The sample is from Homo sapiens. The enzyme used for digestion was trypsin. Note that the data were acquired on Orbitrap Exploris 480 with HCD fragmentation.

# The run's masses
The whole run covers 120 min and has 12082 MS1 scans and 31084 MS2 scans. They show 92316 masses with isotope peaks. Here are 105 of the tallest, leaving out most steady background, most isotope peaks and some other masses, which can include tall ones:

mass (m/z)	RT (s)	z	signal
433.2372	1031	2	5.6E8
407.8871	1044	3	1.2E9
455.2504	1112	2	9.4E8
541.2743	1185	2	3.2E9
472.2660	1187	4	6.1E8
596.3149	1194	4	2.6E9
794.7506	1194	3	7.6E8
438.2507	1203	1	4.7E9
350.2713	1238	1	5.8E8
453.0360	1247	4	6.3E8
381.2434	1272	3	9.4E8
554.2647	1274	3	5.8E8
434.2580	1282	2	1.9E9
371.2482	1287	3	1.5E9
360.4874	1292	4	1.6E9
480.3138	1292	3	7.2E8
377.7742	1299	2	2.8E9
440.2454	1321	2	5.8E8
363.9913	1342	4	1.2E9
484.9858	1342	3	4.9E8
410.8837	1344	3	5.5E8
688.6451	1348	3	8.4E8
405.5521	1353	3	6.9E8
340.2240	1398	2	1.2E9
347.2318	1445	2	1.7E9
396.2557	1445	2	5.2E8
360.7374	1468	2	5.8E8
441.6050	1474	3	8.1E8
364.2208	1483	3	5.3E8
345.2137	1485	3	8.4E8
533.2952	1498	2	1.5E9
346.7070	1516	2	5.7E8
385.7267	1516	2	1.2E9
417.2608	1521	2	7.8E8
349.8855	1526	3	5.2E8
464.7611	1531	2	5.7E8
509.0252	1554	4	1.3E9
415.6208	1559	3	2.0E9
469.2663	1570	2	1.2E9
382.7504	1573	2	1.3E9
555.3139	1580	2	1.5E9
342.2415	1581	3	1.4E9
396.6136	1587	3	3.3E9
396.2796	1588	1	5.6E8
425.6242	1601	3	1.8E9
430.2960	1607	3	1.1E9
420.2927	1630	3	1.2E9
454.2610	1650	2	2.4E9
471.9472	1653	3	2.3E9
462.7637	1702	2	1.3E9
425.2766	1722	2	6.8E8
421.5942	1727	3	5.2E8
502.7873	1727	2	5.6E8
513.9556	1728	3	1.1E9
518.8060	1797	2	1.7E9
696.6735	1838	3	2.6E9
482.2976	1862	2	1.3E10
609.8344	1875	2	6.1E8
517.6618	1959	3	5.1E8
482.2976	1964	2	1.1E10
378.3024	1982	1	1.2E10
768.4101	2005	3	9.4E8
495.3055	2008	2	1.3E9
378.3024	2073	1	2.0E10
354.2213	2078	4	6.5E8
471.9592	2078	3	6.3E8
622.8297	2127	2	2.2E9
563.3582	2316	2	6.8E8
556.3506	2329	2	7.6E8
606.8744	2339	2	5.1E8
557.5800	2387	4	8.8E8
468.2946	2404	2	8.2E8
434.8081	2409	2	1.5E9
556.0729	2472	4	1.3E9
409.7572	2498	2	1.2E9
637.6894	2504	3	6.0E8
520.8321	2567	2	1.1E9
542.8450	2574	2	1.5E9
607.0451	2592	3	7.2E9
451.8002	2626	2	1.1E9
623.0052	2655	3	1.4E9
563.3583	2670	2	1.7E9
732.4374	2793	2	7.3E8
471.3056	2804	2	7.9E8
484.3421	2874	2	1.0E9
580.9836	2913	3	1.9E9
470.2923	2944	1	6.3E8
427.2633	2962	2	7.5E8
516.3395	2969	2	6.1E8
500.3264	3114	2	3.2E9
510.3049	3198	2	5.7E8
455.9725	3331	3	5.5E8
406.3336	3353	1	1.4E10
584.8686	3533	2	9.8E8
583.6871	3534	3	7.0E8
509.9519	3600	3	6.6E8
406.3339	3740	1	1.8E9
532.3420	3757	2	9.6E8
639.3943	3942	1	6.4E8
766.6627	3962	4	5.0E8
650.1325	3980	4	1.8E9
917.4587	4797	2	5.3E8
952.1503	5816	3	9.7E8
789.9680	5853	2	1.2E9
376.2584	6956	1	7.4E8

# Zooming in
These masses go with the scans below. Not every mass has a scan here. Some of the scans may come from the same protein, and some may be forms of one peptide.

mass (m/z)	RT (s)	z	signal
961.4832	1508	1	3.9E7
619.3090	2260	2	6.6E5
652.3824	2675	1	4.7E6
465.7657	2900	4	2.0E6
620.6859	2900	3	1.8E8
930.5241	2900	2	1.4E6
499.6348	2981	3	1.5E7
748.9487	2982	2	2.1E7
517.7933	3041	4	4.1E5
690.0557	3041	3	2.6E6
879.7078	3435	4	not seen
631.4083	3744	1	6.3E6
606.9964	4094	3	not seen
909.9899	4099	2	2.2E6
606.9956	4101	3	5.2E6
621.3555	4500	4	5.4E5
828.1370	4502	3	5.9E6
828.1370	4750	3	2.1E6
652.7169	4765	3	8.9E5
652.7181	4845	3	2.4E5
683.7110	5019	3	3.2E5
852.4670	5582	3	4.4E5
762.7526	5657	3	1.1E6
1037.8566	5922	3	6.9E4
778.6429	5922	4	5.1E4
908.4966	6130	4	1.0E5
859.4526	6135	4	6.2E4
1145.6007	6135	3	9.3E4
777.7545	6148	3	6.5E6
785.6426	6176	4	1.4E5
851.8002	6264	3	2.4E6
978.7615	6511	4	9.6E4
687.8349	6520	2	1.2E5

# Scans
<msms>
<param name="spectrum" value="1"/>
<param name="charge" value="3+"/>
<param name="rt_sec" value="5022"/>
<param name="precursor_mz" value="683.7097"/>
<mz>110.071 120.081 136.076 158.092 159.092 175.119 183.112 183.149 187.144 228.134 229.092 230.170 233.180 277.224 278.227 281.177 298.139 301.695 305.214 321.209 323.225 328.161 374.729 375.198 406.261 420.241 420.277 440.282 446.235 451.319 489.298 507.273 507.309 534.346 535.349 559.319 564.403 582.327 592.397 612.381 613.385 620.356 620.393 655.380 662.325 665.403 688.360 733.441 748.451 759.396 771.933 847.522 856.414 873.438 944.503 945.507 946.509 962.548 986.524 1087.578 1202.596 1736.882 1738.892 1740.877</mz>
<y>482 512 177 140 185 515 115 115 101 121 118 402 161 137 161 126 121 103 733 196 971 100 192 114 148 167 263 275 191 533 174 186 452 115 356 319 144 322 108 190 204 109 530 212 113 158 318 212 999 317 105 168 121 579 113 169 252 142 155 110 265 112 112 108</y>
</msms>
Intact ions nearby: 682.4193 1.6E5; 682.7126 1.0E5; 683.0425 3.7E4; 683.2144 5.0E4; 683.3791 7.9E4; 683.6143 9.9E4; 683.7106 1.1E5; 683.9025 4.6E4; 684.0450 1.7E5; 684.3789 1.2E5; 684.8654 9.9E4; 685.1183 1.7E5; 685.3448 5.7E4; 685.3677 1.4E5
Marked peaks: 158.092 -> y_1-NH3, 175.119 -> y_1, 305.214 -> tag ion, 375.198 -> y_3, 406.261 -> b_1, 446.235 -> y_4, 489.298 -> b_2-H2O, 507.309 -> b_2, 559.319 -> y_5, 592.397 -> a_3, 620.393 -> b_3, 688.360 -> y_6, 748.451 -> b_4, 759.396 -> y_7, 847.522 -> b_5, 856.414 -> y_8-NH3, 873.438 -> y_8, 962.548 -> b_6, 986.524 -> y_9, 1087.578 -> y_10, 1202.596 -> y_11
Proposed sequence: (+304.21)-TTLQVDTLNAELAAER
Probability: 99%
Protein: Myosin-10 (MYH10, P35580)

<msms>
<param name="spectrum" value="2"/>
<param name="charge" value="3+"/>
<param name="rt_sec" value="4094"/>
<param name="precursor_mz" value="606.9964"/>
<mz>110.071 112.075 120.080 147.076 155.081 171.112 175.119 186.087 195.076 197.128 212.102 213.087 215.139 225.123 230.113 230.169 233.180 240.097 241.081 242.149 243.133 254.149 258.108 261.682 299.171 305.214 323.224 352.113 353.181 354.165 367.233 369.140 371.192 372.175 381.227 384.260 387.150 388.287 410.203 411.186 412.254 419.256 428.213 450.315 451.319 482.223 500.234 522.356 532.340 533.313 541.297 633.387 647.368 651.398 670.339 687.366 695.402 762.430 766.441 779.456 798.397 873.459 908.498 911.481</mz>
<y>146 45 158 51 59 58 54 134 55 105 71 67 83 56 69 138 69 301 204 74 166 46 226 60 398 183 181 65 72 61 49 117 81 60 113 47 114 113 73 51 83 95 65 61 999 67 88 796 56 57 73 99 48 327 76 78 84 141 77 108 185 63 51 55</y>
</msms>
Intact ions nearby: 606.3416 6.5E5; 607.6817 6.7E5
Marked peaks: 171.112 -> b_2, 186.087 -> GQ internal, 215.139 -> LE-CO internal, 225.123 -> LE-H2O internal, 230.113 -> EQ-CO internal, 240.097 -> EQ-H2O internal, 242.149 -> QL internal, 243.133 -> LE internal, 258.108 -> EQ internal, 261.682 -> y_2²⁺, 299.171 -> b_3, 305.214 -> tag ion, 353.181 -> QLE-H2O internal, 354.165 -> LEE-H2O internal, 369.140 -> EEQ-H2O internal, 371.192 -> QLE internal, 372.175 -> LEE internal, 381.227 -> y_4-H2O²⁺, 384.260 -> a_4, 387.150 -> EEQ internal, 412.254 -> b_4, 428.213 -> GQLE internal, 451.319 -> y_1, 500.234 -> QLEE internal, 522.356 -> y_2, 541.297 -> b_5, 633.387 -> y_3-H2O, 651.398 -> y_3, 670.339 -> b_6, 762.430 -> y_4-NH3, 779.456 -> y_4, 798.397 -> b_7, 908.498 -> y_5, 911.481 -> b_8
Proposed sequence: IGQLEEQLEQEAK(+304.21)
Probability: 99%
Protein: Myosin-10 (MYH10, P35580)

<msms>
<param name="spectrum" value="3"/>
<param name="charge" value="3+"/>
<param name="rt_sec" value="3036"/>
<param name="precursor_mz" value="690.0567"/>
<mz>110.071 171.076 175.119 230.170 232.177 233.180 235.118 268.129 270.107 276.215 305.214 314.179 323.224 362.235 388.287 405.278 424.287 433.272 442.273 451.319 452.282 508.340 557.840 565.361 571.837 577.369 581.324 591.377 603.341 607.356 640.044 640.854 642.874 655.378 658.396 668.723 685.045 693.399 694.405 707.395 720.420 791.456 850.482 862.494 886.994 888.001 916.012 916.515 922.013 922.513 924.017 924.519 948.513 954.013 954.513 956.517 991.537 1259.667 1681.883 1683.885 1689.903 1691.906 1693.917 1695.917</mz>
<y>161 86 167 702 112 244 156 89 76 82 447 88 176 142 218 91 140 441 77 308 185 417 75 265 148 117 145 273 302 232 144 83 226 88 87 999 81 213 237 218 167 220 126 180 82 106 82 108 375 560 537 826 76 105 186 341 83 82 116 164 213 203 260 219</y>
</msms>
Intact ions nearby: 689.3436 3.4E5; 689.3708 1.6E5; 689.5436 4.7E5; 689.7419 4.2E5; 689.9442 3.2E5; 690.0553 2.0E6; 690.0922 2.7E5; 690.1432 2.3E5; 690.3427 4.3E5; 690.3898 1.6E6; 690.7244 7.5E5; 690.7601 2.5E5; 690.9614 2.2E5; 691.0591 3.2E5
Marked peaks: 305.214 -> tag ion, 424.287 -> a_1, 451.319 -> y_1, 452.282 -> b_1, 508.340 -> y_2, 571.837 -> b_4²⁺, 581.324 -> b_2, 591.377 -> y_3-CH4SO, 607.356 -> b_5²⁺, 642.874 -> b_6²⁺, 655.378 -> y_3, 668.723 -> prec-CH4SO³⁺, 707.395 -> b_7²⁺, 720.420 -> y_4-CH4SO, 791.456 -> y_5-CH4SO, 862.494 -> y_6-CH4SO, 991.537 -> y_7-CH4SO
Proposed sequence: (+304.21)-FEK(+304.21)EAAEM(+15.99)GK(+304.21)
Probability: 99%
Protein: Elongation factor 1-alpha 1 (EEF1A1, P68104) (or a close relative)

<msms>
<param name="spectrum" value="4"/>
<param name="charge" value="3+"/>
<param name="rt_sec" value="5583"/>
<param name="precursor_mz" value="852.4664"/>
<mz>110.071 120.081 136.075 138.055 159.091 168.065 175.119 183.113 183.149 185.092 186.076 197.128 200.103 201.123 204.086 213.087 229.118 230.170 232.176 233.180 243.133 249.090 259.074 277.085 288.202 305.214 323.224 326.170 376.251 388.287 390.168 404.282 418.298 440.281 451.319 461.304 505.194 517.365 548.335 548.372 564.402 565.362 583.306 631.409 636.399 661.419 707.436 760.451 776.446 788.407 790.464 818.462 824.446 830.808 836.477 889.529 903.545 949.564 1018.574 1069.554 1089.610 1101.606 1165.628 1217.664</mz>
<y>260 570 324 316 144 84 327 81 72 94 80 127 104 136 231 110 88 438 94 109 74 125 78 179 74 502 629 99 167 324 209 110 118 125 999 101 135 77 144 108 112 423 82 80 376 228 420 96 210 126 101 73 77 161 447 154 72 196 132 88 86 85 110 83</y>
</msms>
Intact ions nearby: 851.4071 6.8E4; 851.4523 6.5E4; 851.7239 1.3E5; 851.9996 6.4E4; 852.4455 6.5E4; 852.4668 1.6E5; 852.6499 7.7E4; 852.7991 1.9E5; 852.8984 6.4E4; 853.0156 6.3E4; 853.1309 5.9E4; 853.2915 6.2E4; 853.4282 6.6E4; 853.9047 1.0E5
Marked peaks: 213.087 -> b_2-CH4SO, 249.090 -> a_2, 259.074 -> b_2-H2O, 277.085 -> b_2, 305.214 -> tag ion, 326.170 -> b_3-CH4SO, 390.168 -> b_3, 451.319 -> y_1, 505.194 -> b_4, 548.335 -> y_2-NH3, 565.362 -> y_2, 583.306 -> b_7²⁺, 636.399 -> y_3, 661.419 -> DLK(+304.21) internal, 707.436 -> y_4, 776.446 -> DLK(+304.21)D internal, 790.464 -> K(+304.21)DLE internal, 818.462 -> y_5-H2O, 836.477 -> y_5, 949.564 -> y_6, 1101.606 -> b_7-CH4SO
Proposed sequence: M(+15.99)EIDLK(+304.21)DLEAQIEAANK(+304.21)
Probability: 99%
Protein: Myosin-10 (MYH10, P35580)

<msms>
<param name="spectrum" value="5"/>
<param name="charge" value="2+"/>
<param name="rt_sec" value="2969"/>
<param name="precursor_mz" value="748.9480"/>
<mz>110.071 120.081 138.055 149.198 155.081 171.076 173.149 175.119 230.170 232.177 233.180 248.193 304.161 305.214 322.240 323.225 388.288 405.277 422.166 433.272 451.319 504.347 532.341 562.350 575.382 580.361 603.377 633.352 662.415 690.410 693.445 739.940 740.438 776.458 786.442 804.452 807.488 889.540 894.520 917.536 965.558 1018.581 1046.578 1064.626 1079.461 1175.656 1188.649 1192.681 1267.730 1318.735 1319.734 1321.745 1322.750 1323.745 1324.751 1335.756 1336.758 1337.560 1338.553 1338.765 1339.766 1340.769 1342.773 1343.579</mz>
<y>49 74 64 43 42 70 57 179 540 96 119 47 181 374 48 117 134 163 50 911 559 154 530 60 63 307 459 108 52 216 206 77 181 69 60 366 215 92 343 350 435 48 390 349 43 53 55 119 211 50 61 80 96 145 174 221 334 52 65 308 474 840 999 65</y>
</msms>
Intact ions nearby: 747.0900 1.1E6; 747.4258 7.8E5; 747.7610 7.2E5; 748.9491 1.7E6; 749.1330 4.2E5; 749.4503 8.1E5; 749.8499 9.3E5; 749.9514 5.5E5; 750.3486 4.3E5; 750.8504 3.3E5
Marked peaks: 305.214 -> tag ion, 405.277 -> a_1, 433.272 -> b_1, 451.319 -> y_1, 504.347 -> a_2, 532.341 -> b_2, 562.350 -> y_2-H2O, 575.382 -> a_3, 580.361 -> y_2, 603.377 -> b_3, 662.415 -> a_4, 690.410 -> b_4, 693.445 -> y_3, 739.940 -> prec-H2O²⁺, 740.438 -> prec-NH3²⁺, 776.458 -> a_5, 786.442 -> b_5-H2O, 804.452 -> b_5, 807.488 -> y_4, 889.540 -> a_6, 894.520 -> y_5, 917.536 -> b_6, 965.558 -> y_6, 1018.581 -> a_7, 1046.578 -> b_7, 1064.626 -> y_7
Proposed sequence: (+304.21)-QVASNLEK(+304.21)
Probability: 99%
Protein: Myosin-10 (MYH10, P35580)

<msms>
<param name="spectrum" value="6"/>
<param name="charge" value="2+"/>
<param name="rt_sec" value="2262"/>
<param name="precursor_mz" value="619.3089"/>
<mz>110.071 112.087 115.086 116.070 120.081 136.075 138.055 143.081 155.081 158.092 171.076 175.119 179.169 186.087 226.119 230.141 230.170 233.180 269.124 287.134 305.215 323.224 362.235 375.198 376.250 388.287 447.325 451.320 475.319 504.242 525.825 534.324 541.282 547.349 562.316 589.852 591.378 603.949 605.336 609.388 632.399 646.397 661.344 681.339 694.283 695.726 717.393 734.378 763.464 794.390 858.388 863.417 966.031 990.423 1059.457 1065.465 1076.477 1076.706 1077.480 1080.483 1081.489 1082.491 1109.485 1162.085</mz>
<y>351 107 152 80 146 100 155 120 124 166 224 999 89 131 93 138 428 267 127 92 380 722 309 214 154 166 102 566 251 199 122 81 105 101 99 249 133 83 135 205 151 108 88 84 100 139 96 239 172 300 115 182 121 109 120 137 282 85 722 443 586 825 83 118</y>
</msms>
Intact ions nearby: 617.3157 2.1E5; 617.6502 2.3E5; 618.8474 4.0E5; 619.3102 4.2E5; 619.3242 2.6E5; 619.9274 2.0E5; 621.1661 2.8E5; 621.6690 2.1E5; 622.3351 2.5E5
Marked peaks: 112.087 -> imm R-NH3, 158.092 -> y_1-NH3, 175.119 -> y_1, 287.134 -> y_2-NH3, 305.215 -> tag ion, 375.198 -> y_3, 504.242 -> y_4, 605.336 -> b_2, 734.378 -> b_3, 863.417 -> b_4
Proposed sequence: (+304.21)-NWEEAER
Probability: 80%
Protein: Lymphocyte antigen 75 (LY75, O60449), if the peptide is right

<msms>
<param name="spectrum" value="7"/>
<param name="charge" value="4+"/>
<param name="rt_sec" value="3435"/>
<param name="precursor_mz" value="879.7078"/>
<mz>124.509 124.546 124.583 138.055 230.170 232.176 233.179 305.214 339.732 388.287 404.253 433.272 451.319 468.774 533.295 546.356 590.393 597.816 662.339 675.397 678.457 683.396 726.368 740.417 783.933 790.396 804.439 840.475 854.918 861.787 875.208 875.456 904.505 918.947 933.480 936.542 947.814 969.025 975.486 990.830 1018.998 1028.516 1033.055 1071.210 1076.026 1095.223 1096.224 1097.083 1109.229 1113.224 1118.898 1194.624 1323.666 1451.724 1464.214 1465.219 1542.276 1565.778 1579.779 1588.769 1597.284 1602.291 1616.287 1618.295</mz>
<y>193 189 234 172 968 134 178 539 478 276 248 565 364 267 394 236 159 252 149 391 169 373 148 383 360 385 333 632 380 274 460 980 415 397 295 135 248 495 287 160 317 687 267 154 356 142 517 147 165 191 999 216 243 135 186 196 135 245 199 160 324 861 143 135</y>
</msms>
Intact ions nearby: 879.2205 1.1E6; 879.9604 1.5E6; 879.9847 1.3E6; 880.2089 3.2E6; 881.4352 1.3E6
Marked peaks: 305.214 -> tag ion, 339.732 -> y_3²⁺, 404.253 -> y_4²⁺, 433.272 -> b_1, 451.319 -> y_1, 468.774 -> y_5²⁺, 533.295 -> y_6²⁺, 546.356 -> b_2, 590.393 -> y_2-NH3, 597.816 -> y_7²⁺, 662.339 -> y_8²⁺, 675.397 -> b_3, 678.457 -> y_3, 683.396 -> b_6²⁺, 726.368 -> y_9²⁺, 740.417 -> b_7²⁺, 783.933 -> b_8²⁺, 790.396 -> y_10²⁺, 804.439 -> b_4, 840.475 -> b_9²⁺, 854.918 -> y_11²⁺, 861.787 -> y_16³⁺, 875.208 -> prec-H2O⁴⁺, 875.456 -> prec-NH3⁴⁺, 904.505 -> b_10²⁺, 918.947 -> y_12²⁺, 933.480 -> b_5, 936.542 -> y_5, 947.814 -> y_18³⁺, 969.025 -> b_11²⁺, 975.486 -> y_13²⁺, 990.830 -> y_19³⁺, 1018.998 -> y_14²⁺, 1028.516 -> y_20³⁺, 1033.055 -> b_12²⁺, 1076.026 -> y_15²⁺, 1097.083 -> b_13²⁺, 1194.624 -> y_7, 1323.666 -> y_8, 1451.724 -> y_9, 1542.276 -> y_20²⁺, 1579.779 -> y_10
Proposed sequence: (+304.21)-QLEEEK(+304.21)NSLQEQQEEEEEARK(+304.21)
Probability: 99%
Protein: Myosin-10 (MYH10, P35580)

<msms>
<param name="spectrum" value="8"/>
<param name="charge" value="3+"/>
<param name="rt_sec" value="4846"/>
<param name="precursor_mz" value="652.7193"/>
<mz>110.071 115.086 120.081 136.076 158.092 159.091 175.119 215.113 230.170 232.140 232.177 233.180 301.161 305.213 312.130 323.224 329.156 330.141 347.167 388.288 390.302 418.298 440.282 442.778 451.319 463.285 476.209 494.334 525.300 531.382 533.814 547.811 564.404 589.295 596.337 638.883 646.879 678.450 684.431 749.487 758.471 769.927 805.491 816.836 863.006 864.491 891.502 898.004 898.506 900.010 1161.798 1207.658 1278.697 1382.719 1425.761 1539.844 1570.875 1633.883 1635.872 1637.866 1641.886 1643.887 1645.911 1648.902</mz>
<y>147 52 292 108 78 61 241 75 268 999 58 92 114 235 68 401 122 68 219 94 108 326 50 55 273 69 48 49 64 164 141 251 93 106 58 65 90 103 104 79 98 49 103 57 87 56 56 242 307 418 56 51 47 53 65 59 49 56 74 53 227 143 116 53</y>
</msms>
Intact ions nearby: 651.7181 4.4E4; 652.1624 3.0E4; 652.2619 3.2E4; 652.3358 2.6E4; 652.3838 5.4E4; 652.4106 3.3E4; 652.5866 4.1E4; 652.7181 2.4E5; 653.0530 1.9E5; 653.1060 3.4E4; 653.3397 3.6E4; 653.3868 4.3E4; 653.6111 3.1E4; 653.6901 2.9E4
Marked peaks: 120.081 -> imm F, 158.092 -> y_1-NH3, 175.119 -> y_1, 215.113 -> y_2-NH3, 232.140 -> y_2, 305.213 -> tag ion, 329.156 -> y_3-H2O, 330.141 -> y_3-NH3, 347.167 -> y_3, 390.302 -> a_1, 418.298 -> b_1, 476.209 -> y_4, 531.382 -> b_2, 589.295 -> y_5, 678.450 -> b_3, 684.431 -> b_7²⁺, 749.487 -> b_4, 769.927 -> y_11²⁺, 805.491 -> b_9²⁺, 863.006 -> b_10²⁺, 1207.658 -> y_8, 1278.697 -> y_9, 1425.761 -> y_10
Proposed sequence: (+304.21)-LIFAGK(+304.21)Q(+0.98)LEDGR
Probability: 98%
Protein: Ubiquitin-ribosomal protein eL40 fusion protein (UBA52, P62987) (or a close relative)

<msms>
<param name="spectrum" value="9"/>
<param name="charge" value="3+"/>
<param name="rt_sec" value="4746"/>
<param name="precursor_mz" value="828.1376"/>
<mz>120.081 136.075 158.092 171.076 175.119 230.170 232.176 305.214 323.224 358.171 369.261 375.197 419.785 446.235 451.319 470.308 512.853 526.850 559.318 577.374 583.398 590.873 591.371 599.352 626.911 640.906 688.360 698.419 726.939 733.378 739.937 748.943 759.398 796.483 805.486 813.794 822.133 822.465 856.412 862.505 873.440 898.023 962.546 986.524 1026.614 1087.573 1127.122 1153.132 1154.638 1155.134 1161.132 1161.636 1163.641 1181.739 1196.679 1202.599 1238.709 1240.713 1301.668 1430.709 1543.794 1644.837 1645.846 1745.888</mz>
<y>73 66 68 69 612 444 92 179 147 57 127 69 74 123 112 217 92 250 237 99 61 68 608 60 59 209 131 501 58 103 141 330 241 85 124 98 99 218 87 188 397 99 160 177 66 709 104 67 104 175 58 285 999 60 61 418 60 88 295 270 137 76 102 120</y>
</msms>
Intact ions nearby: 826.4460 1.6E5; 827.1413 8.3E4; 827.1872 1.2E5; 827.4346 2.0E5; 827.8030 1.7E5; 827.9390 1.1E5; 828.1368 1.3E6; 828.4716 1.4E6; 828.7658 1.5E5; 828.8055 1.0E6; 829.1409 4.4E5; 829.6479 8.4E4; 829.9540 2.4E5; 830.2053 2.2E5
Compared with scan 1, the neutral mass is about 433.28 Da heavier. Shared peaks include scan 1's y_4, y_5, y_6, y_7, y_8, y_9, y_10 and y_11. Shifted by that mass: scan 1's b_4 to 1181.739 (b_5 here).
Marked peaks: 158.092 -> y_1-NH3, 175.119 -> y_1, 305.214 -> tag ion, 358.171 -> y_3-NH3, 369.261 -> b_1²⁺, 375.197 -> y_3, 419.785 -> b_2²⁺, 446.235 -> y_4, 470.308 -> b_3²⁺, 526.850 -> b_4²⁺, 559.318 -> y_5, 591.371 -> b_5²⁺, 640.906 -> b_6²⁺, 688.360 -> y_6, 698.419 -> b_7²⁺, 739.937 -> b_8-H2O²⁺, 748.943 -> b_8²⁺, 759.398 -> y_7, 796.483 -> b_9-H2O²⁺, 805.486 -> b_9²⁺, 822.133 -> prec-H2O³⁺, 822.465 -> prec-NH3³⁺, 856.412 -> y_8-NH3, 862.505 -> b_10²⁺, 873.440 -> y_8, 898.023 -> b_11²⁺, 962.546 -> b_12²⁺, 986.524 -> y_9, 1087.573 -> y_10, 1154.638 -> b_16²⁺, 1155.134 -> b_16²⁺ M+1, 1181.739 -> b_5, 1202.599 -> y_11, 1301.668 -> y_12, 1430.709 -> y_13, 1543.794 -> y_14, 1644.837 -> y_15, 1645.846 -> y_15 M+1, 1745.888 -> y_16
Proposed sequence: (+304.21)-K(+304.21)TTLQ(+0.98)VDTLNAELAAER
Probability: 99%
Protein: Myosin-10 (MYH10, P35580)

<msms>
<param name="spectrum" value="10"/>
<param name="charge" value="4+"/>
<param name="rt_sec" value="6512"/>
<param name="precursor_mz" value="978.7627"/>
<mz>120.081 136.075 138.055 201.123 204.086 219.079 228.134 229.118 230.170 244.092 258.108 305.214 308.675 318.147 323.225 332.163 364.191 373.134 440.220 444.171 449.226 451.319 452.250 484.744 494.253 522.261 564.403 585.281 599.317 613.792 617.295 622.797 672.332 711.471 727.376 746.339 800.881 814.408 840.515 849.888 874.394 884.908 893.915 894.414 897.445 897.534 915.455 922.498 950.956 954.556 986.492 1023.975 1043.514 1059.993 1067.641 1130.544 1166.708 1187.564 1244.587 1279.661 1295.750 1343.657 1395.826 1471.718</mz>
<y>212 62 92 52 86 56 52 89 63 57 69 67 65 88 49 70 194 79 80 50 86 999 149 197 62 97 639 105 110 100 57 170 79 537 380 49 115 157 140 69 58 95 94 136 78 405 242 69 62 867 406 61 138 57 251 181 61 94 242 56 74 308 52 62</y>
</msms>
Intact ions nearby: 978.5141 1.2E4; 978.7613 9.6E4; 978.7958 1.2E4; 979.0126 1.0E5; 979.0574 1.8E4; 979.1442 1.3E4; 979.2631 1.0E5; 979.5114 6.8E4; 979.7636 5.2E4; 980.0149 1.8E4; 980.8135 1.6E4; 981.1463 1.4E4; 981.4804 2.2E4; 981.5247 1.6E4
Marked peaks: 120.081 -> imm F, 201.123 -> VE-CO internal, 219.079 -> M(+15.99)A internal, 228.134 -> VQ internal, 229.118 -> VE internal, 244.092 -> GGE internal, 258.108 -> QE internal, 305.214 -> tag ion, 318.147 -> M(+15.99)AV internal, 332.163 -> ALM(+15.99) internal, 373.134 -> QED internal, 444.171 -> QEDA internal, 451.319 -> y_1, 452.250 -> b_1, 564.403 -> y_2, 599.317 -> b_2, 711.471 -> y_3, 727.376 -> b_3, 814.408 -> b_4, 840.515 -> y_4, 897.445 -> b_5-H2O, 897.534 -> y_5, 915.455 -> b_5, 922.498 -> b_6-CH4SO, 954.556 -> y_6, 986.492 -> b_6, 1043.514 -> b_7, 1067.641 -> y_7, 1130.544 -> b_8, 1166.708 -> y_8, 1187.564 -> b_9, 1244.587 -> b_10, 1279.661 -> b_11-CH4SO, 1295.750 -> y_9, 1343.657 -> b_11, 1471.718 -> b_12
Proposed sequence: (+304.21)-M(+15.99)FQSTAGSGGVQEDALM(+15.99)AVSTLVEVLGGEFLK(+304.21)
Probability: 99%
Protein: Importin subunit beta-1 (KPNB1, Q14974)

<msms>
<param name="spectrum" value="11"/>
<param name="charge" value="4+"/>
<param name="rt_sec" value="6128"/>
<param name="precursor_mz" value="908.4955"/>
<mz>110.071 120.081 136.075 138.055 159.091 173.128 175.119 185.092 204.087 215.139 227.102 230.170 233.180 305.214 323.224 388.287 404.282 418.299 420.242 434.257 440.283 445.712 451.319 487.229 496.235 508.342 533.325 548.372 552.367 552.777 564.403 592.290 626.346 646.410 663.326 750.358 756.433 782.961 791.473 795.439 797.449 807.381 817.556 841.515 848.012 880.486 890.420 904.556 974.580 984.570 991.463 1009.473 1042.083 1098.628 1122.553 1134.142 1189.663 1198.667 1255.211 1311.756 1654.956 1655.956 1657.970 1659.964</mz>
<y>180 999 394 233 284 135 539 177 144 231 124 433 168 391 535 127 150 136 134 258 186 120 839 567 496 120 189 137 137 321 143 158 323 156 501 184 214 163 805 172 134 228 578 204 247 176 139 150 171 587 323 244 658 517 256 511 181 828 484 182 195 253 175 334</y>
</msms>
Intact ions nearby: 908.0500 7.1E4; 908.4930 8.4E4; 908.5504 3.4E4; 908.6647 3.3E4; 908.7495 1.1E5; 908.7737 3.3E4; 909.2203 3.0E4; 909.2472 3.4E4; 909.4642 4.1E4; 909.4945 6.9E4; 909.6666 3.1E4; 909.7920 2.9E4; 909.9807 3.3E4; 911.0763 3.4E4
Marked peaks: 175.119 -> y_1, 215.139 -> TL internal, 305.214 -> tag ion, 420.242 -> b_1, 592.290 -> b_3, 663.326 -> b_4, 750.358 -> b_5, 756.433 -> y_17³⁺, 782.961 -> y_11-NH3²⁺, 791.473 -> y_11²⁺, 807.381 -> b_6, 817.556 -> y_4, 848.012 -> y_12²⁺, 890.420 -> b_7-H2O, 904.556 -> y_13²⁺, 984.570 -> y_14²⁺, 991.463 -> b_8-H2O, 1009.473 -> b_8, 1042.083 -> y_15²⁺, 1098.628 -> y_16²⁺, 1122.553 -> b_9, 1134.142 -> y_17²⁺, 1189.663 -> y_18-H2O²⁺, 1198.667 -> y_18²⁺, 1255.211 -> y_19²⁺, 1311.756 -> y_20²⁺
Proposed sequence: (+304.21)-DGN(+0.98)ASGTTLLEALDC(+57.02)ILPPTRPTDK(+304.21)PLR
Probability: 95%
Protein: Elongation factor 1-alpha 1 (EEF1A1, P68104) (or a close relative)

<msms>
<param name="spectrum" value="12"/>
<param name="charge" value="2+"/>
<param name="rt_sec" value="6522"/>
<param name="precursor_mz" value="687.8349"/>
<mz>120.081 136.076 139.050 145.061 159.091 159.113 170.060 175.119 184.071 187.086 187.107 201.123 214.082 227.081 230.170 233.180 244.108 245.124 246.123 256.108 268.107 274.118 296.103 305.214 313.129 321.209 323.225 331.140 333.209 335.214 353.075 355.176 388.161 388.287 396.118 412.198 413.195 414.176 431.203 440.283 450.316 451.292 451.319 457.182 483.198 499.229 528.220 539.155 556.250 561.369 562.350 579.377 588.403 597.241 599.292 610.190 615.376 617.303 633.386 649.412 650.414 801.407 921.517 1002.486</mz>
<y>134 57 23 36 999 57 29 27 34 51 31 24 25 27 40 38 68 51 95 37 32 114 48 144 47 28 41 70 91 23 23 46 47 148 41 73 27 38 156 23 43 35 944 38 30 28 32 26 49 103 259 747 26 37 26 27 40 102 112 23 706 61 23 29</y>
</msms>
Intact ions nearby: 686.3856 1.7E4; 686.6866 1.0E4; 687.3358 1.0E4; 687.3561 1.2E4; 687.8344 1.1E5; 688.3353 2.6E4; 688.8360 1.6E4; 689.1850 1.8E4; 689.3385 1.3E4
Marked peaks: nothing assigned
Proposed sequence: none found

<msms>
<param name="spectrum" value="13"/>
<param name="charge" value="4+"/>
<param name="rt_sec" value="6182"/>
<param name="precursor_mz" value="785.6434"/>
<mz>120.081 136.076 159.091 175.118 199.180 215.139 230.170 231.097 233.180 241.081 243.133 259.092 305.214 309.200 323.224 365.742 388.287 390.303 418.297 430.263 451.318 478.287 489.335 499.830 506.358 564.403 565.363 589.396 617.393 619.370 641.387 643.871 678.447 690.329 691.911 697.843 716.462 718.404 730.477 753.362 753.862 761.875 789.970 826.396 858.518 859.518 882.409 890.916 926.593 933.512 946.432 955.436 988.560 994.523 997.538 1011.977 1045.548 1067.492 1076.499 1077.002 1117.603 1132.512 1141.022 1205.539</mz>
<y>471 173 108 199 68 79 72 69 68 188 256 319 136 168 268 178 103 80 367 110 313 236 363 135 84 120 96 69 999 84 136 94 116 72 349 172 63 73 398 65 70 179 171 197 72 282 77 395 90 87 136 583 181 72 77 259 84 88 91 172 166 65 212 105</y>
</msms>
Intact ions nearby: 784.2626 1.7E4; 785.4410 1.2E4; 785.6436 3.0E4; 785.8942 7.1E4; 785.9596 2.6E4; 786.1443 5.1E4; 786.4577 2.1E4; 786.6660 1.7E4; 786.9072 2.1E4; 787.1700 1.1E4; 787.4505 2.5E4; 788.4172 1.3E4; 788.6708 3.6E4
Marked peaks: 120.081 -> imm F, 175.118 -> y_1, 215.139 -> LE-CO internal, 231.097 -> EE-CO internal, 241.081 -> EE-H2O internal, 243.133 -> LE internal, 259.092 -> EE internal, 305.214 -> tag ion, 390.303 -> a_1, 418.297 -> b_1, 478.287 -> y_3, 489.335 -> b_2, 589.396 -> a_3, 617.393 -> b_3, 690.329 -> y_5-NH3, 697.843 -> y_11²⁺, 730.477 -> b_4, 753.362 -> y_12-NH3²⁺, 753.862 -> y_12-NH3²⁺ M+1, 761.875 -> y_12²⁺, 826.396 -> y_13²⁺, 859.518 -> b_5, 882.409 -> y_14-NH3²⁺, 890.916 -> y_14²⁺, 946.432 -> y_15-H2O²⁺, 955.436 -> y_15²⁺, 988.560 -> b_6, 1011.977 -> y_16²⁺, 1045.548 -> y_8-NH3, 1067.492 -> y_17-H2O²⁺, 1076.499 -> y_17²⁺, 1077.002 -> y_17²⁺ M+1, 1117.603 -> b_7, 1132.512 -> y_18-NH3²⁺, 1141.022 -> y_18²⁺, 1205.539 -> y_19²⁺
Proposed sequence: (+304.21)-IAQLEEELEEEQSNMELLNDRFR
Probability: 99%
Protein: Myosin-10 (MYH10, P35580)

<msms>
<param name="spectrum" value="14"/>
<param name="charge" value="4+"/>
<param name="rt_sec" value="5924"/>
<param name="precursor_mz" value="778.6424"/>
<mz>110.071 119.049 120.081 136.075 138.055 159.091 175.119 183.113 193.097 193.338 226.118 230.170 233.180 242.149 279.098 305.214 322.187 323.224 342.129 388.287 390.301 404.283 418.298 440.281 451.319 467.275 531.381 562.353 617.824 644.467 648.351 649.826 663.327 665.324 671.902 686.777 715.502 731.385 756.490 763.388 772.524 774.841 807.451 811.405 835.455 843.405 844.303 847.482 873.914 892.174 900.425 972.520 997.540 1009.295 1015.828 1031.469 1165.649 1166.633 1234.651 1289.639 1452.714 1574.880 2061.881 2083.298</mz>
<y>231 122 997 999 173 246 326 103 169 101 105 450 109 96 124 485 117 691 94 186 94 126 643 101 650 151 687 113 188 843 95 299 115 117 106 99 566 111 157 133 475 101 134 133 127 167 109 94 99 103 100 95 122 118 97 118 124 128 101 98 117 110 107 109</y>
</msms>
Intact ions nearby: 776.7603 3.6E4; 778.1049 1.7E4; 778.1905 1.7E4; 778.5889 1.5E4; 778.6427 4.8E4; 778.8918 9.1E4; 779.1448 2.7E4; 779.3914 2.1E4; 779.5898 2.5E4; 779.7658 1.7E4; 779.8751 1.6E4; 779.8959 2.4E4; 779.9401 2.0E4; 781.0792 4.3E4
Marked peaks: 120.081 -> imm F, 136.075 -> imm Y, 159.091 -> imm W, 175.119 -> y_1, 242.149 -> LAG internal, 279.098 -> YD internal, 305.214 -> tag ion, 390.301 -> a_1, 418.298 -> b_1, 531.381 -> b_2, 617.824 -> y_8-CH4SO²⁺, 644.467 -> b_3, 649.826 -> y_8²⁺, 715.502 -> b_4, 763.388 -> y_10²⁺, 772.524 -> b_5, 811.405 -> y_11-CH4SO²⁺, 843.405 -> y_11²⁺, 900.425 -> y_12²⁺, 997.540 -> y_6, 1031.469 -> y_14²⁺, 1165.649 -> b_8, 1234.651 -> y_8-CH4SO
Proposed sequence: (+304.21)-LLLAGYDDFNC(+57.02)NIWDAM(+15.99)K(+304.21)GDR
Probability: 99%
Protein: Guanine nucleotide-binding protein G(I)/G(S)/G(T) subunit beta-2 (GNB2, P62879)

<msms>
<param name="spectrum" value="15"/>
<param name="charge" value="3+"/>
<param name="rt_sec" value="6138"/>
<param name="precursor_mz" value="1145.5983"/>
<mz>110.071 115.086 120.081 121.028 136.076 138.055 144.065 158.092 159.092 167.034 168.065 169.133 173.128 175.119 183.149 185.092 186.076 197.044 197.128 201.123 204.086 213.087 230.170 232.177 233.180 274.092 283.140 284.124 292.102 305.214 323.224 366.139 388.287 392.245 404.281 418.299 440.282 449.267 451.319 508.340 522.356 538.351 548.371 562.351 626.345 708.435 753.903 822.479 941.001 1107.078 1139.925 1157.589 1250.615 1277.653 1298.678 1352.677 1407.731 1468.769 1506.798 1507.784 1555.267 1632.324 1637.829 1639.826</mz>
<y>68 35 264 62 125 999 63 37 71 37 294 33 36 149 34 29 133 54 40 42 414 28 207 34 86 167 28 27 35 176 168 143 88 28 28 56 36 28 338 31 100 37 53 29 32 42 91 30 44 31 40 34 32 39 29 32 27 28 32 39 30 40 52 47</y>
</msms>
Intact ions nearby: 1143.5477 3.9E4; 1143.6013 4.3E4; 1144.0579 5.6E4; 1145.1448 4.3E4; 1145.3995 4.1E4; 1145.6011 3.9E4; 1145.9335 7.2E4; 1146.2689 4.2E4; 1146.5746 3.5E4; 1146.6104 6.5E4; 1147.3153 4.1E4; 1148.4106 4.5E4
Marked peaks: 120.081 -> imm F, 159.092 -> imm W, 305.214 -> tag ion, 392.245 -> b_1, 449.267 -> b_2, 451.319 -> y_1, 522.356 -> y_2, 708.435 -> y_3, 753.903 -> b_11²⁺, 822.479 -> y_4, 941.001 -> b_14²⁺, 1107.078 -> b_17²⁺, 1139.925 -> prec-NH3³⁺, 1157.589 -> b_18²⁺, 1407.731 -> y_11, 1506.798 -> b_11
Proposed sequence: (+304.21)-SGPFGQLFRPDNFIFGQTGAGNNWAK(+304.21)
Probability: 90%
Protein: Tubulin beta-6 chain (TUBB6, Q9BUF5)

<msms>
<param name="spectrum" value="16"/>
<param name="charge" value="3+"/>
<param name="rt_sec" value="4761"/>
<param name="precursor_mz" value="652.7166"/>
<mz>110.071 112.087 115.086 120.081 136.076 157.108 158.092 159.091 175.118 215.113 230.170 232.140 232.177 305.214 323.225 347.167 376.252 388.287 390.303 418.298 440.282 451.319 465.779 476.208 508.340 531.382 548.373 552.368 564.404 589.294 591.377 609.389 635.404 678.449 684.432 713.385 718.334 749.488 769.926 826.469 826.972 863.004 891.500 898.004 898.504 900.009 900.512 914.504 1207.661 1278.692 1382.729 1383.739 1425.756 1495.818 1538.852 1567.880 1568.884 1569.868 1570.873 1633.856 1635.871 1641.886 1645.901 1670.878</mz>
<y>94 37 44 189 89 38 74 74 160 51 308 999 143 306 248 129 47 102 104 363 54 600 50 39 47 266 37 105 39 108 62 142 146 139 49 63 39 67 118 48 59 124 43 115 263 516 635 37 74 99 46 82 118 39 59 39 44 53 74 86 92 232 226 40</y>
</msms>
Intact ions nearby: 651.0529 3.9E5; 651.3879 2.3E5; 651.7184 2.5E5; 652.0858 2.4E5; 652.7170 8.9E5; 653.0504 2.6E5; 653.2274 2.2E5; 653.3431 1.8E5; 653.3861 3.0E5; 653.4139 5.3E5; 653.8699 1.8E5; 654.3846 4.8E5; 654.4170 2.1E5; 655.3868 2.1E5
Same precursor as scan 8. Shared peaks include that scan's y_2, y_3, y_4, y_5, y_8, y_9, y_10 and y_11²⁺.
Marked peaks: 112.087 -> imm R-NH3, 120.081 -> imm F, 157.108 -> y_1-H2O, 158.092 -> y_1-NH3, 175.118 -> y_1, 215.113 -> y_2-NH3, 232.140 -> y_2, 305.214 -> tag ion, 347.167 -> y_3, 390.303 -> a_1, 418.298 -> b_1, 476.208 -> y_4, 531.382 -> b_2, 589.294 -> y_5, 678.449 -> b_3, 684.432 -> b_7²⁺, 713.385 -> y_10²⁺, 718.334 -> y_6, 749.488 -> b_4, 769.926 -> y_11²⁺, 863.004 -> b_10²⁺, 1207.661 -> y_8, 1278.692 -> y_9, 1425.756 -> y_10, 1538.852 -> y_11
Proposed sequence: (+304.21)-LIFAGK(+304.21)Q(+0.98)LEDGR
Probability: 99%
Protein: Ubiquitin-ribosomal protein eL40 fusion protein (UBA52, P62987) (or a close relative)

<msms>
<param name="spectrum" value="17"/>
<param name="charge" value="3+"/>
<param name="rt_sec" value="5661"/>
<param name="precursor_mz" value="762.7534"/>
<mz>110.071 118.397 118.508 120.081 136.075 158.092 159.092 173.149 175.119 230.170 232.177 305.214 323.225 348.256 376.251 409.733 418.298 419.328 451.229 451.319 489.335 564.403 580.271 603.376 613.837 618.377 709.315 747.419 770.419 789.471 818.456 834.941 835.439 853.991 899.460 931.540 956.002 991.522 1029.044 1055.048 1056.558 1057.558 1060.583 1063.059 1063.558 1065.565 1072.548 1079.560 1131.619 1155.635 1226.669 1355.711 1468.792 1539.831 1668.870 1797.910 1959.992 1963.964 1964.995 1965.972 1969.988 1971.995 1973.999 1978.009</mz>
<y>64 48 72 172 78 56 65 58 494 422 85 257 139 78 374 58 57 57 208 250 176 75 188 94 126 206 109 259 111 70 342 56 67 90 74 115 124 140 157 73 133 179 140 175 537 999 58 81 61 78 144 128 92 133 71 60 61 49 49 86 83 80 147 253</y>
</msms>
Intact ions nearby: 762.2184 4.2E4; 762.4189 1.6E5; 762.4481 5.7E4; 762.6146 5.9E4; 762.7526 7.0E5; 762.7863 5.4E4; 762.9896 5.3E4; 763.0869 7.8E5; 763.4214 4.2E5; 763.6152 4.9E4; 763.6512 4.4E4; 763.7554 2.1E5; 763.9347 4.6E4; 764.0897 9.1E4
Marked peaks: 120.081 -> imm F, 158.092 -> y_1-NH3, 175.119 -> y_1, 305.214 -> tag ion, 348.256 -> a_1, 376.251 -> b_1, 451.229 -> y_3, 489.335 -> b_2, 580.271 -> y_4, 613.837 -> y_7²⁺, 618.377 -> b_3, 747.419 -> b_4, 770.419 -> y_10²⁺, 818.456 -> b_5, 834.941 -> y_11²⁺, 835.439 -> y_11²⁺ M+1, 853.991 -> b_10²⁺, 899.460 -> y_12²⁺, 931.540 -> b_6, 956.002 -> y_13²⁺, 1060.583 -> b_7, 1131.619 -> b_8, 1155.635 -> y_6, 1226.669 -> y_7, 1355.711 -> y_8, 1468.792 -> y_9, 1539.831 -> y_10, 1668.870 -> y_11, 1797.910 -> y_12
Proposed sequence: (+304.21)-ALEEALEAK(+304.21)E(+14.02)EFER
Probability: 85%
Protein: Myosin-10 (MYH10, P35580)

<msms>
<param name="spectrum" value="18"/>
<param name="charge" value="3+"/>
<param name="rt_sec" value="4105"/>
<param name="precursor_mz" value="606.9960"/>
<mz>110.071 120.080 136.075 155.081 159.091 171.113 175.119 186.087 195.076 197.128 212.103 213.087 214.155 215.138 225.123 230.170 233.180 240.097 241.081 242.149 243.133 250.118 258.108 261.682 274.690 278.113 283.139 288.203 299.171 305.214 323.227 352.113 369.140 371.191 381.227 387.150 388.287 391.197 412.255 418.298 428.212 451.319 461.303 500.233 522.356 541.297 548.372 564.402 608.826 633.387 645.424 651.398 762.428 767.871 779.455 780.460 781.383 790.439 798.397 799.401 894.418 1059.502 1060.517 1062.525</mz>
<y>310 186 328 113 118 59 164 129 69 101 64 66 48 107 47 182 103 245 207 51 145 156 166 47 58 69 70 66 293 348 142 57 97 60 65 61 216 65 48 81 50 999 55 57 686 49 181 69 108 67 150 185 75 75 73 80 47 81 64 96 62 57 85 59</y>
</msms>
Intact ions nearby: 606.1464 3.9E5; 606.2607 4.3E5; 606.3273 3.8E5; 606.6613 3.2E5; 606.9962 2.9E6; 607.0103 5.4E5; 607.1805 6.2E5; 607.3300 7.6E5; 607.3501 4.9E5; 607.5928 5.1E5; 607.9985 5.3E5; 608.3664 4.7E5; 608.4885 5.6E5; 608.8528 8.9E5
The same precursor as scan 2 and at about the same time. The peaks in common include that scan's b_4, b_5, b_7, y_1, y_2, y_2²⁺, y_3 and y_4.
Marked peaks: 171.113 -> b_2, 261.682 -> y_2²⁺, 299.171 -> b_3, 305.214 -> tag ion, 369.140 -> EEQ-H2O internal, 371.191 -> QLE internal, 381.227 -> y_4-H2O²⁺, 387.150 -> EEQ internal, 412.255 -> b_4, 428.212 -> GQLE internal, 451.319 -> y_1, 500.233 -> QLEE internal, 522.356 -> y_2, 541.297 -> b_5, 633.387 -> y_3-H2O, 651.398 -> y_3, 762.428 -> y_4-NH3, 779.455 -> y_4, 798.397 -> b_7
Proposed sequence: IGQLEEQLEQEAK(+304.21)
Probability: 99%
Protein: Myosin-10 (MYH10, P35580)

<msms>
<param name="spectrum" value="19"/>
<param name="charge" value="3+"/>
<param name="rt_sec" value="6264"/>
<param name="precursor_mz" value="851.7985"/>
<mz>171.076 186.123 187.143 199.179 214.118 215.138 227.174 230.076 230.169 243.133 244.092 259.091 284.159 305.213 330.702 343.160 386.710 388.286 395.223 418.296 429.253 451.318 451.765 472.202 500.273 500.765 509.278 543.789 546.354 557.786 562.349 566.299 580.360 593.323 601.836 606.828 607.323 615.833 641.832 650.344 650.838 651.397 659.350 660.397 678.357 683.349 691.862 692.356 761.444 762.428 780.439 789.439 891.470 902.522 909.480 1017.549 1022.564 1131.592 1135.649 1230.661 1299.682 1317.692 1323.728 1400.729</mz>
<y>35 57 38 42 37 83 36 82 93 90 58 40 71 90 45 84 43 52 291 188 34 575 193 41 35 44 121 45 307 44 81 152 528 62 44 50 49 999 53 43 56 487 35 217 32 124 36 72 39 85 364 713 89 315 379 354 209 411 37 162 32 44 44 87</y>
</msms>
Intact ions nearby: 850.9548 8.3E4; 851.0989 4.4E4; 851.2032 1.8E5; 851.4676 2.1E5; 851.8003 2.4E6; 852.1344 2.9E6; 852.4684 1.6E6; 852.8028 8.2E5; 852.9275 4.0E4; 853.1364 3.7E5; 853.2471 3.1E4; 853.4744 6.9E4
Marked peaks: 186.123 -> NV-CO internal, 187.143 -> TL-CO internal, 199.179 -> LL-CO internal, 214.118 -> NV internal, 215.138 -> TL internal, 227.174 -> LL internal, 230.076 -> DN internal, 243.133 -> EL internal, 244.092 -> NE internal, 259.091 -> EE internal, 305.213 -> tag ion, 343.160 -> LDN internal, 418.296 -> b_1, 451.318 -> y_1, 472.202 -> NELD internal, 546.354 -> b_2, 562.349 -> y_2-H2O, 580.360 -> y_2, 651.397 -> y_3, 660.397 -> b_3, 761.444 -> a_4, 762.428 -> y_4-H2O, 780.439 -> y_4, 789.439 -> b_4, 891.470 -> y_5-H2O, 902.522 -> b_5, 909.480 -> y_5, 1017.549 -> b_6, 1022.564 -> y_6, 1131.592 -> b_7, 1135.649 -> y_7, 1230.661 -> b_8, 1299.682 -> b_9-H2O, 1317.692 -> b_9, 1323.728 -> y_9, 1400.729 -> b_10-H2O
Proposed sequence: (+304.21)-LQNELDNVSTLLEEAEK(+304.21)
Probability: 99%
Protein: Myosin-10 (MYH10, P35580)

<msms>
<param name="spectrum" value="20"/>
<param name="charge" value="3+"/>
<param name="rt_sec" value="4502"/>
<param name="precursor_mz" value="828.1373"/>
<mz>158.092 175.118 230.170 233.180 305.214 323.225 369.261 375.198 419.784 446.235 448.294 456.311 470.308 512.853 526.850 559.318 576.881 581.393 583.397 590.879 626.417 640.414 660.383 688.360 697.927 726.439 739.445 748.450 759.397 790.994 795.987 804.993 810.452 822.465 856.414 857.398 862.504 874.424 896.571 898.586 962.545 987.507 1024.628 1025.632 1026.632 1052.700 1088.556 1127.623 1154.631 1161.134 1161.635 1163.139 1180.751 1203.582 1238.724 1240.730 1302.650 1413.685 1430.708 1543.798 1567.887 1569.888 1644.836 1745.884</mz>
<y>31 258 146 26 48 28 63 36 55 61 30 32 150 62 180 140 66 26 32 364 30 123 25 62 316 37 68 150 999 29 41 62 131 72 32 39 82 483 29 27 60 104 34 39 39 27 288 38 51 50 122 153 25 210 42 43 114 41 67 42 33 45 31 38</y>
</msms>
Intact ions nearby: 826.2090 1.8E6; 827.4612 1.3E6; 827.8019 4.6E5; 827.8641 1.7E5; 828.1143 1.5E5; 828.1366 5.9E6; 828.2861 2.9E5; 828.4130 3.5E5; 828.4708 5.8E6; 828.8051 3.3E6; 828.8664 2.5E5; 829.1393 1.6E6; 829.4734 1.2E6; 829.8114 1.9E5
The same precursor as scan 9, but 4 min earlier. A modification may sit on another residue here, which would move the fragments between the two sites. The peaks in common include that scan's y_4, y_5, y_6, y_7, y_13, y_14, y_15 and y_16.
Marked peaks: 158.092 -> y_1-NH3, 175.118 -> y_1, 305.214 -> tag ion, 369.261 -> b_1²⁺, 375.198 -> y_3, 419.784 -> b_2²⁺, 446.235 -> y_4, 470.308 -> b_3²⁺, 526.850 -> b_4²⁺, 559.318 -> y_5, 590.879 -> b_5²⁺, 640.414 -> b_6²⁺, 688.360 -> y_6, 697.927 -> b_7²⁺, 739.445 -> b_8-H2O²⁺, 748.450 -> b_8²⁺, 759.397 -> y_7, 795.987 -> b_9-H2O²⁺, 804.993 -> b_9²⁺, 822.465 -> prec-NH3³⁺, 856.414 -> y_8-H2O, 857.398 -> y_8-NH3, 862.504 -> b_10²⁺, 874.424 -> y_8, 962.545 -> b_12²⁺, 987.507 -> y_9, 1052.700 -> b_4, 1088.556 -> y_10, 1180.751 -> b_5, 1203.582 -> y_11, 1302.650 -> y_12, 1413.685 -> y_13-NH3, 1430.708 -> y_13, 1543.798 -> y_14, 1644.836 -> y_15, 1745.884 -> y_16
Proposed sequence: (+304.21)-K(+304.21)TTLQVDTLN(+0.98)AELAAER
Probability: 99%
Protein: Myosin-10 (MYH10, P35580)

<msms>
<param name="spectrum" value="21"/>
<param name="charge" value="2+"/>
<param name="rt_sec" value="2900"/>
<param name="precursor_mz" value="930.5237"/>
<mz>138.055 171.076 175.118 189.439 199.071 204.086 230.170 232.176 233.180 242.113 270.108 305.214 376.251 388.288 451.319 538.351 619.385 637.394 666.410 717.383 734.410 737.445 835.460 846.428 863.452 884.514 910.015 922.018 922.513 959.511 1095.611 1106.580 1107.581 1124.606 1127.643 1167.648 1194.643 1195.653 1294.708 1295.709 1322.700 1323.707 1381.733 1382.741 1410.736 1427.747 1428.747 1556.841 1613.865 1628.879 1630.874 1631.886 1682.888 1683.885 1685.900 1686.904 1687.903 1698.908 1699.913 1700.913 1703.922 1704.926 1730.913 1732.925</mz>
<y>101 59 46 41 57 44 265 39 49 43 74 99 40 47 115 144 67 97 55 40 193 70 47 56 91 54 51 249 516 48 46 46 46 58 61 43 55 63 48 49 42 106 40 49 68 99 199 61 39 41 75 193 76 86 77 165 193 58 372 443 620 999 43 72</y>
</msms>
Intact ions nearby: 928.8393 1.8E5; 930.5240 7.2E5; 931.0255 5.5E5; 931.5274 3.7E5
Marked peaks: 305.214 -> tag ion, 376.251 -> b_1, 451.319 -> y_1, 538.351 -> y_2, 619.385 -> b_3, 666.410 -> y_3, 717.383 -> b_4-NH3, 734.410 -> b_4, 737.445 -> y_4, 835.460 -> a_5, 846.428 -> b_5-NH3, 863.452 -> b_5, 884.514 -> y_5, 922.018 -> prec-NH3²⁺, 922.513 -> prec-NH3²⁺ M+1, 959.511 -> b_6-NH3, 1106.580 -> b_7-NH3, 1107.581 -> b_7-NH3 M+1, 1194.643 -> b_8, 1195.653 -> b_8 M+1, 1294.708 -> a_9, 1295.709 -> a_9 M+1, 1322.700 -> b_9
Proposed sequence: (+304.21)-ASRDEIFAQSK(+304.21)
Probability: 99%
Protein: Myosin-10 (MYH10, P35580)

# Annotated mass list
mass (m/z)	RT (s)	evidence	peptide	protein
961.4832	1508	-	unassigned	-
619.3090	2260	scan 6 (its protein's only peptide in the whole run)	(+304.21)-NWEEAER (uncertain)	LY75, if the peptide is right (rests on one peptide)
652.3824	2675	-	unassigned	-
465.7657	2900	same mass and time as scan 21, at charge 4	(+304.21)-ASRDEIFAQSK(+304.21)	MYH10
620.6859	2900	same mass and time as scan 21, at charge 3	(+304.21)-ASRDEIFAQSK(+304.21)	MYH10
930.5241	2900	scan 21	(+304.21)-ASRDEIFAQSK(+304.21)	MYH10
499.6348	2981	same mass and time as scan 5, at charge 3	(+304.21)-QVASNLEK(+304.21)	MYH10
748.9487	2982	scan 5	(+304.21)-QVASNLEK(+304.21)	MYH10
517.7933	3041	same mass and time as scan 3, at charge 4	(+304.21)-FEK(+304.21)EAAEM(+15.99)GK(+304.21)	EEF1A1 (or a close relative)
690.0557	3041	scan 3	(+304.21)-FEK(+304.21)EAAEM(+15.99)GK(+304.21)	EEF1A1 (or a close relative)
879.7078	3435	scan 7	(+304.21)-QLEEEK(+304.21)NSLQEQQEEEEEARK(+304.21)	MYH10
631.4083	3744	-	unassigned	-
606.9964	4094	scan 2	IGQLEEQLEQEAK(+304.21)	MYH10
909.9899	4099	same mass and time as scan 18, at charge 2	IGQLEEQLEQEAK(+304.21)	MYH10
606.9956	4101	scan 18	IGQLEEQLEQEAK(+304.21)	MYH10
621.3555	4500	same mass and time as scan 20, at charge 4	(+304.21)-K(+304.21)TTLQVDTLN(+0.98)AELAAER	MYH10
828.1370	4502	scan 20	(+304.21)-K(+304.21)TTLQVDTLN(+0.98)AELAAER	MYH10
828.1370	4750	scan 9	(+304.21)-K(+304.21)TTLQ(+0.98)VDTLNAELAAER	MYH10
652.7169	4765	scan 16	(+304.21)-LIFAGK(+304.21)Q(+0.98)LEDGR	UBA52 (or a close relative)
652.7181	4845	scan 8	(+304.21)-LIFAGK(+304.21)Q(+0.98)LEDGR	UBA52 (or a close relative)
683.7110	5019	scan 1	(+304.21)-TTLQVDTLNAELAAER	MYH10
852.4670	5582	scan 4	M(+15.99)EIDLK(+304.21)DLEAQIEAANK(+304.21)	MYH10
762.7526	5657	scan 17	(+304.21)-ALEEALEAK(+304.21)E(+14.02)EFER	MYH10
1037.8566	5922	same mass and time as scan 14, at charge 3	(+304.21)-LLLAGYDDFNC(+57.02)NIWDAM(+15.99)K(+304.21)GDR	GNB2
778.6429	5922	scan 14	(+304.21)-LLLAGYDDFNC(+57.02)NIWDAM(+15.99)K(+304.21)GDR	GNB2
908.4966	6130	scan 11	(+304.21)-DGN(+0.98)ASGTTLLEALDC(+57.02)ILPPTRPTDK(+304.21)PLR	EEF1A1 (or a close relative)
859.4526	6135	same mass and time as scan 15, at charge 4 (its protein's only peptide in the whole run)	(+304.21)-SGPFGQLFRPDNFIFGQTGAGNNWAK(+304.21)	TUBB6 (rests on one peptide)
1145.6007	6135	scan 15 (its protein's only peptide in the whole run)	(+304.21)-SGPFGQLFRPDNFIFGQTGAGNNWAK(+304.21)	TUBB6 (rests on one peptide)
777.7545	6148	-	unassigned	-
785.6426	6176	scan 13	(+304.21)-IAQLEEELEEEQSNMELLNDRFR	MYH10
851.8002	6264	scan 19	(+304.21)-LQNELDNVSTLLEEAEK(+304.21)	MYH10
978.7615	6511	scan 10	(+304.21)-M(+15.99)FQSTAGSGGVQEDALM(+15.99)AVSTLVEVLGGEFLK(+304.21)	KPNB1
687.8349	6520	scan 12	unassigned	-

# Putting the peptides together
- Scans 1, 2, 4, 5, 7, 9, 13, 17, 18, 19, 20 and 21: 10 peptides of Myosin-10 (MYH10, P35580). These scans cover residues 1285-1301, 1340-1360, 1441-1448, 1491-1504, 1622-1638, 1666-1676, 1738-1777 and 1823-1835 of its 1976 residues.
- Scans 3 and 11: 2 peptides of Elongation factor 1-alpha 1 (EEF1A1, P68104). These scans cover residues 42-51 and 220-247 of its 462 residues. Each could also come from a close relative.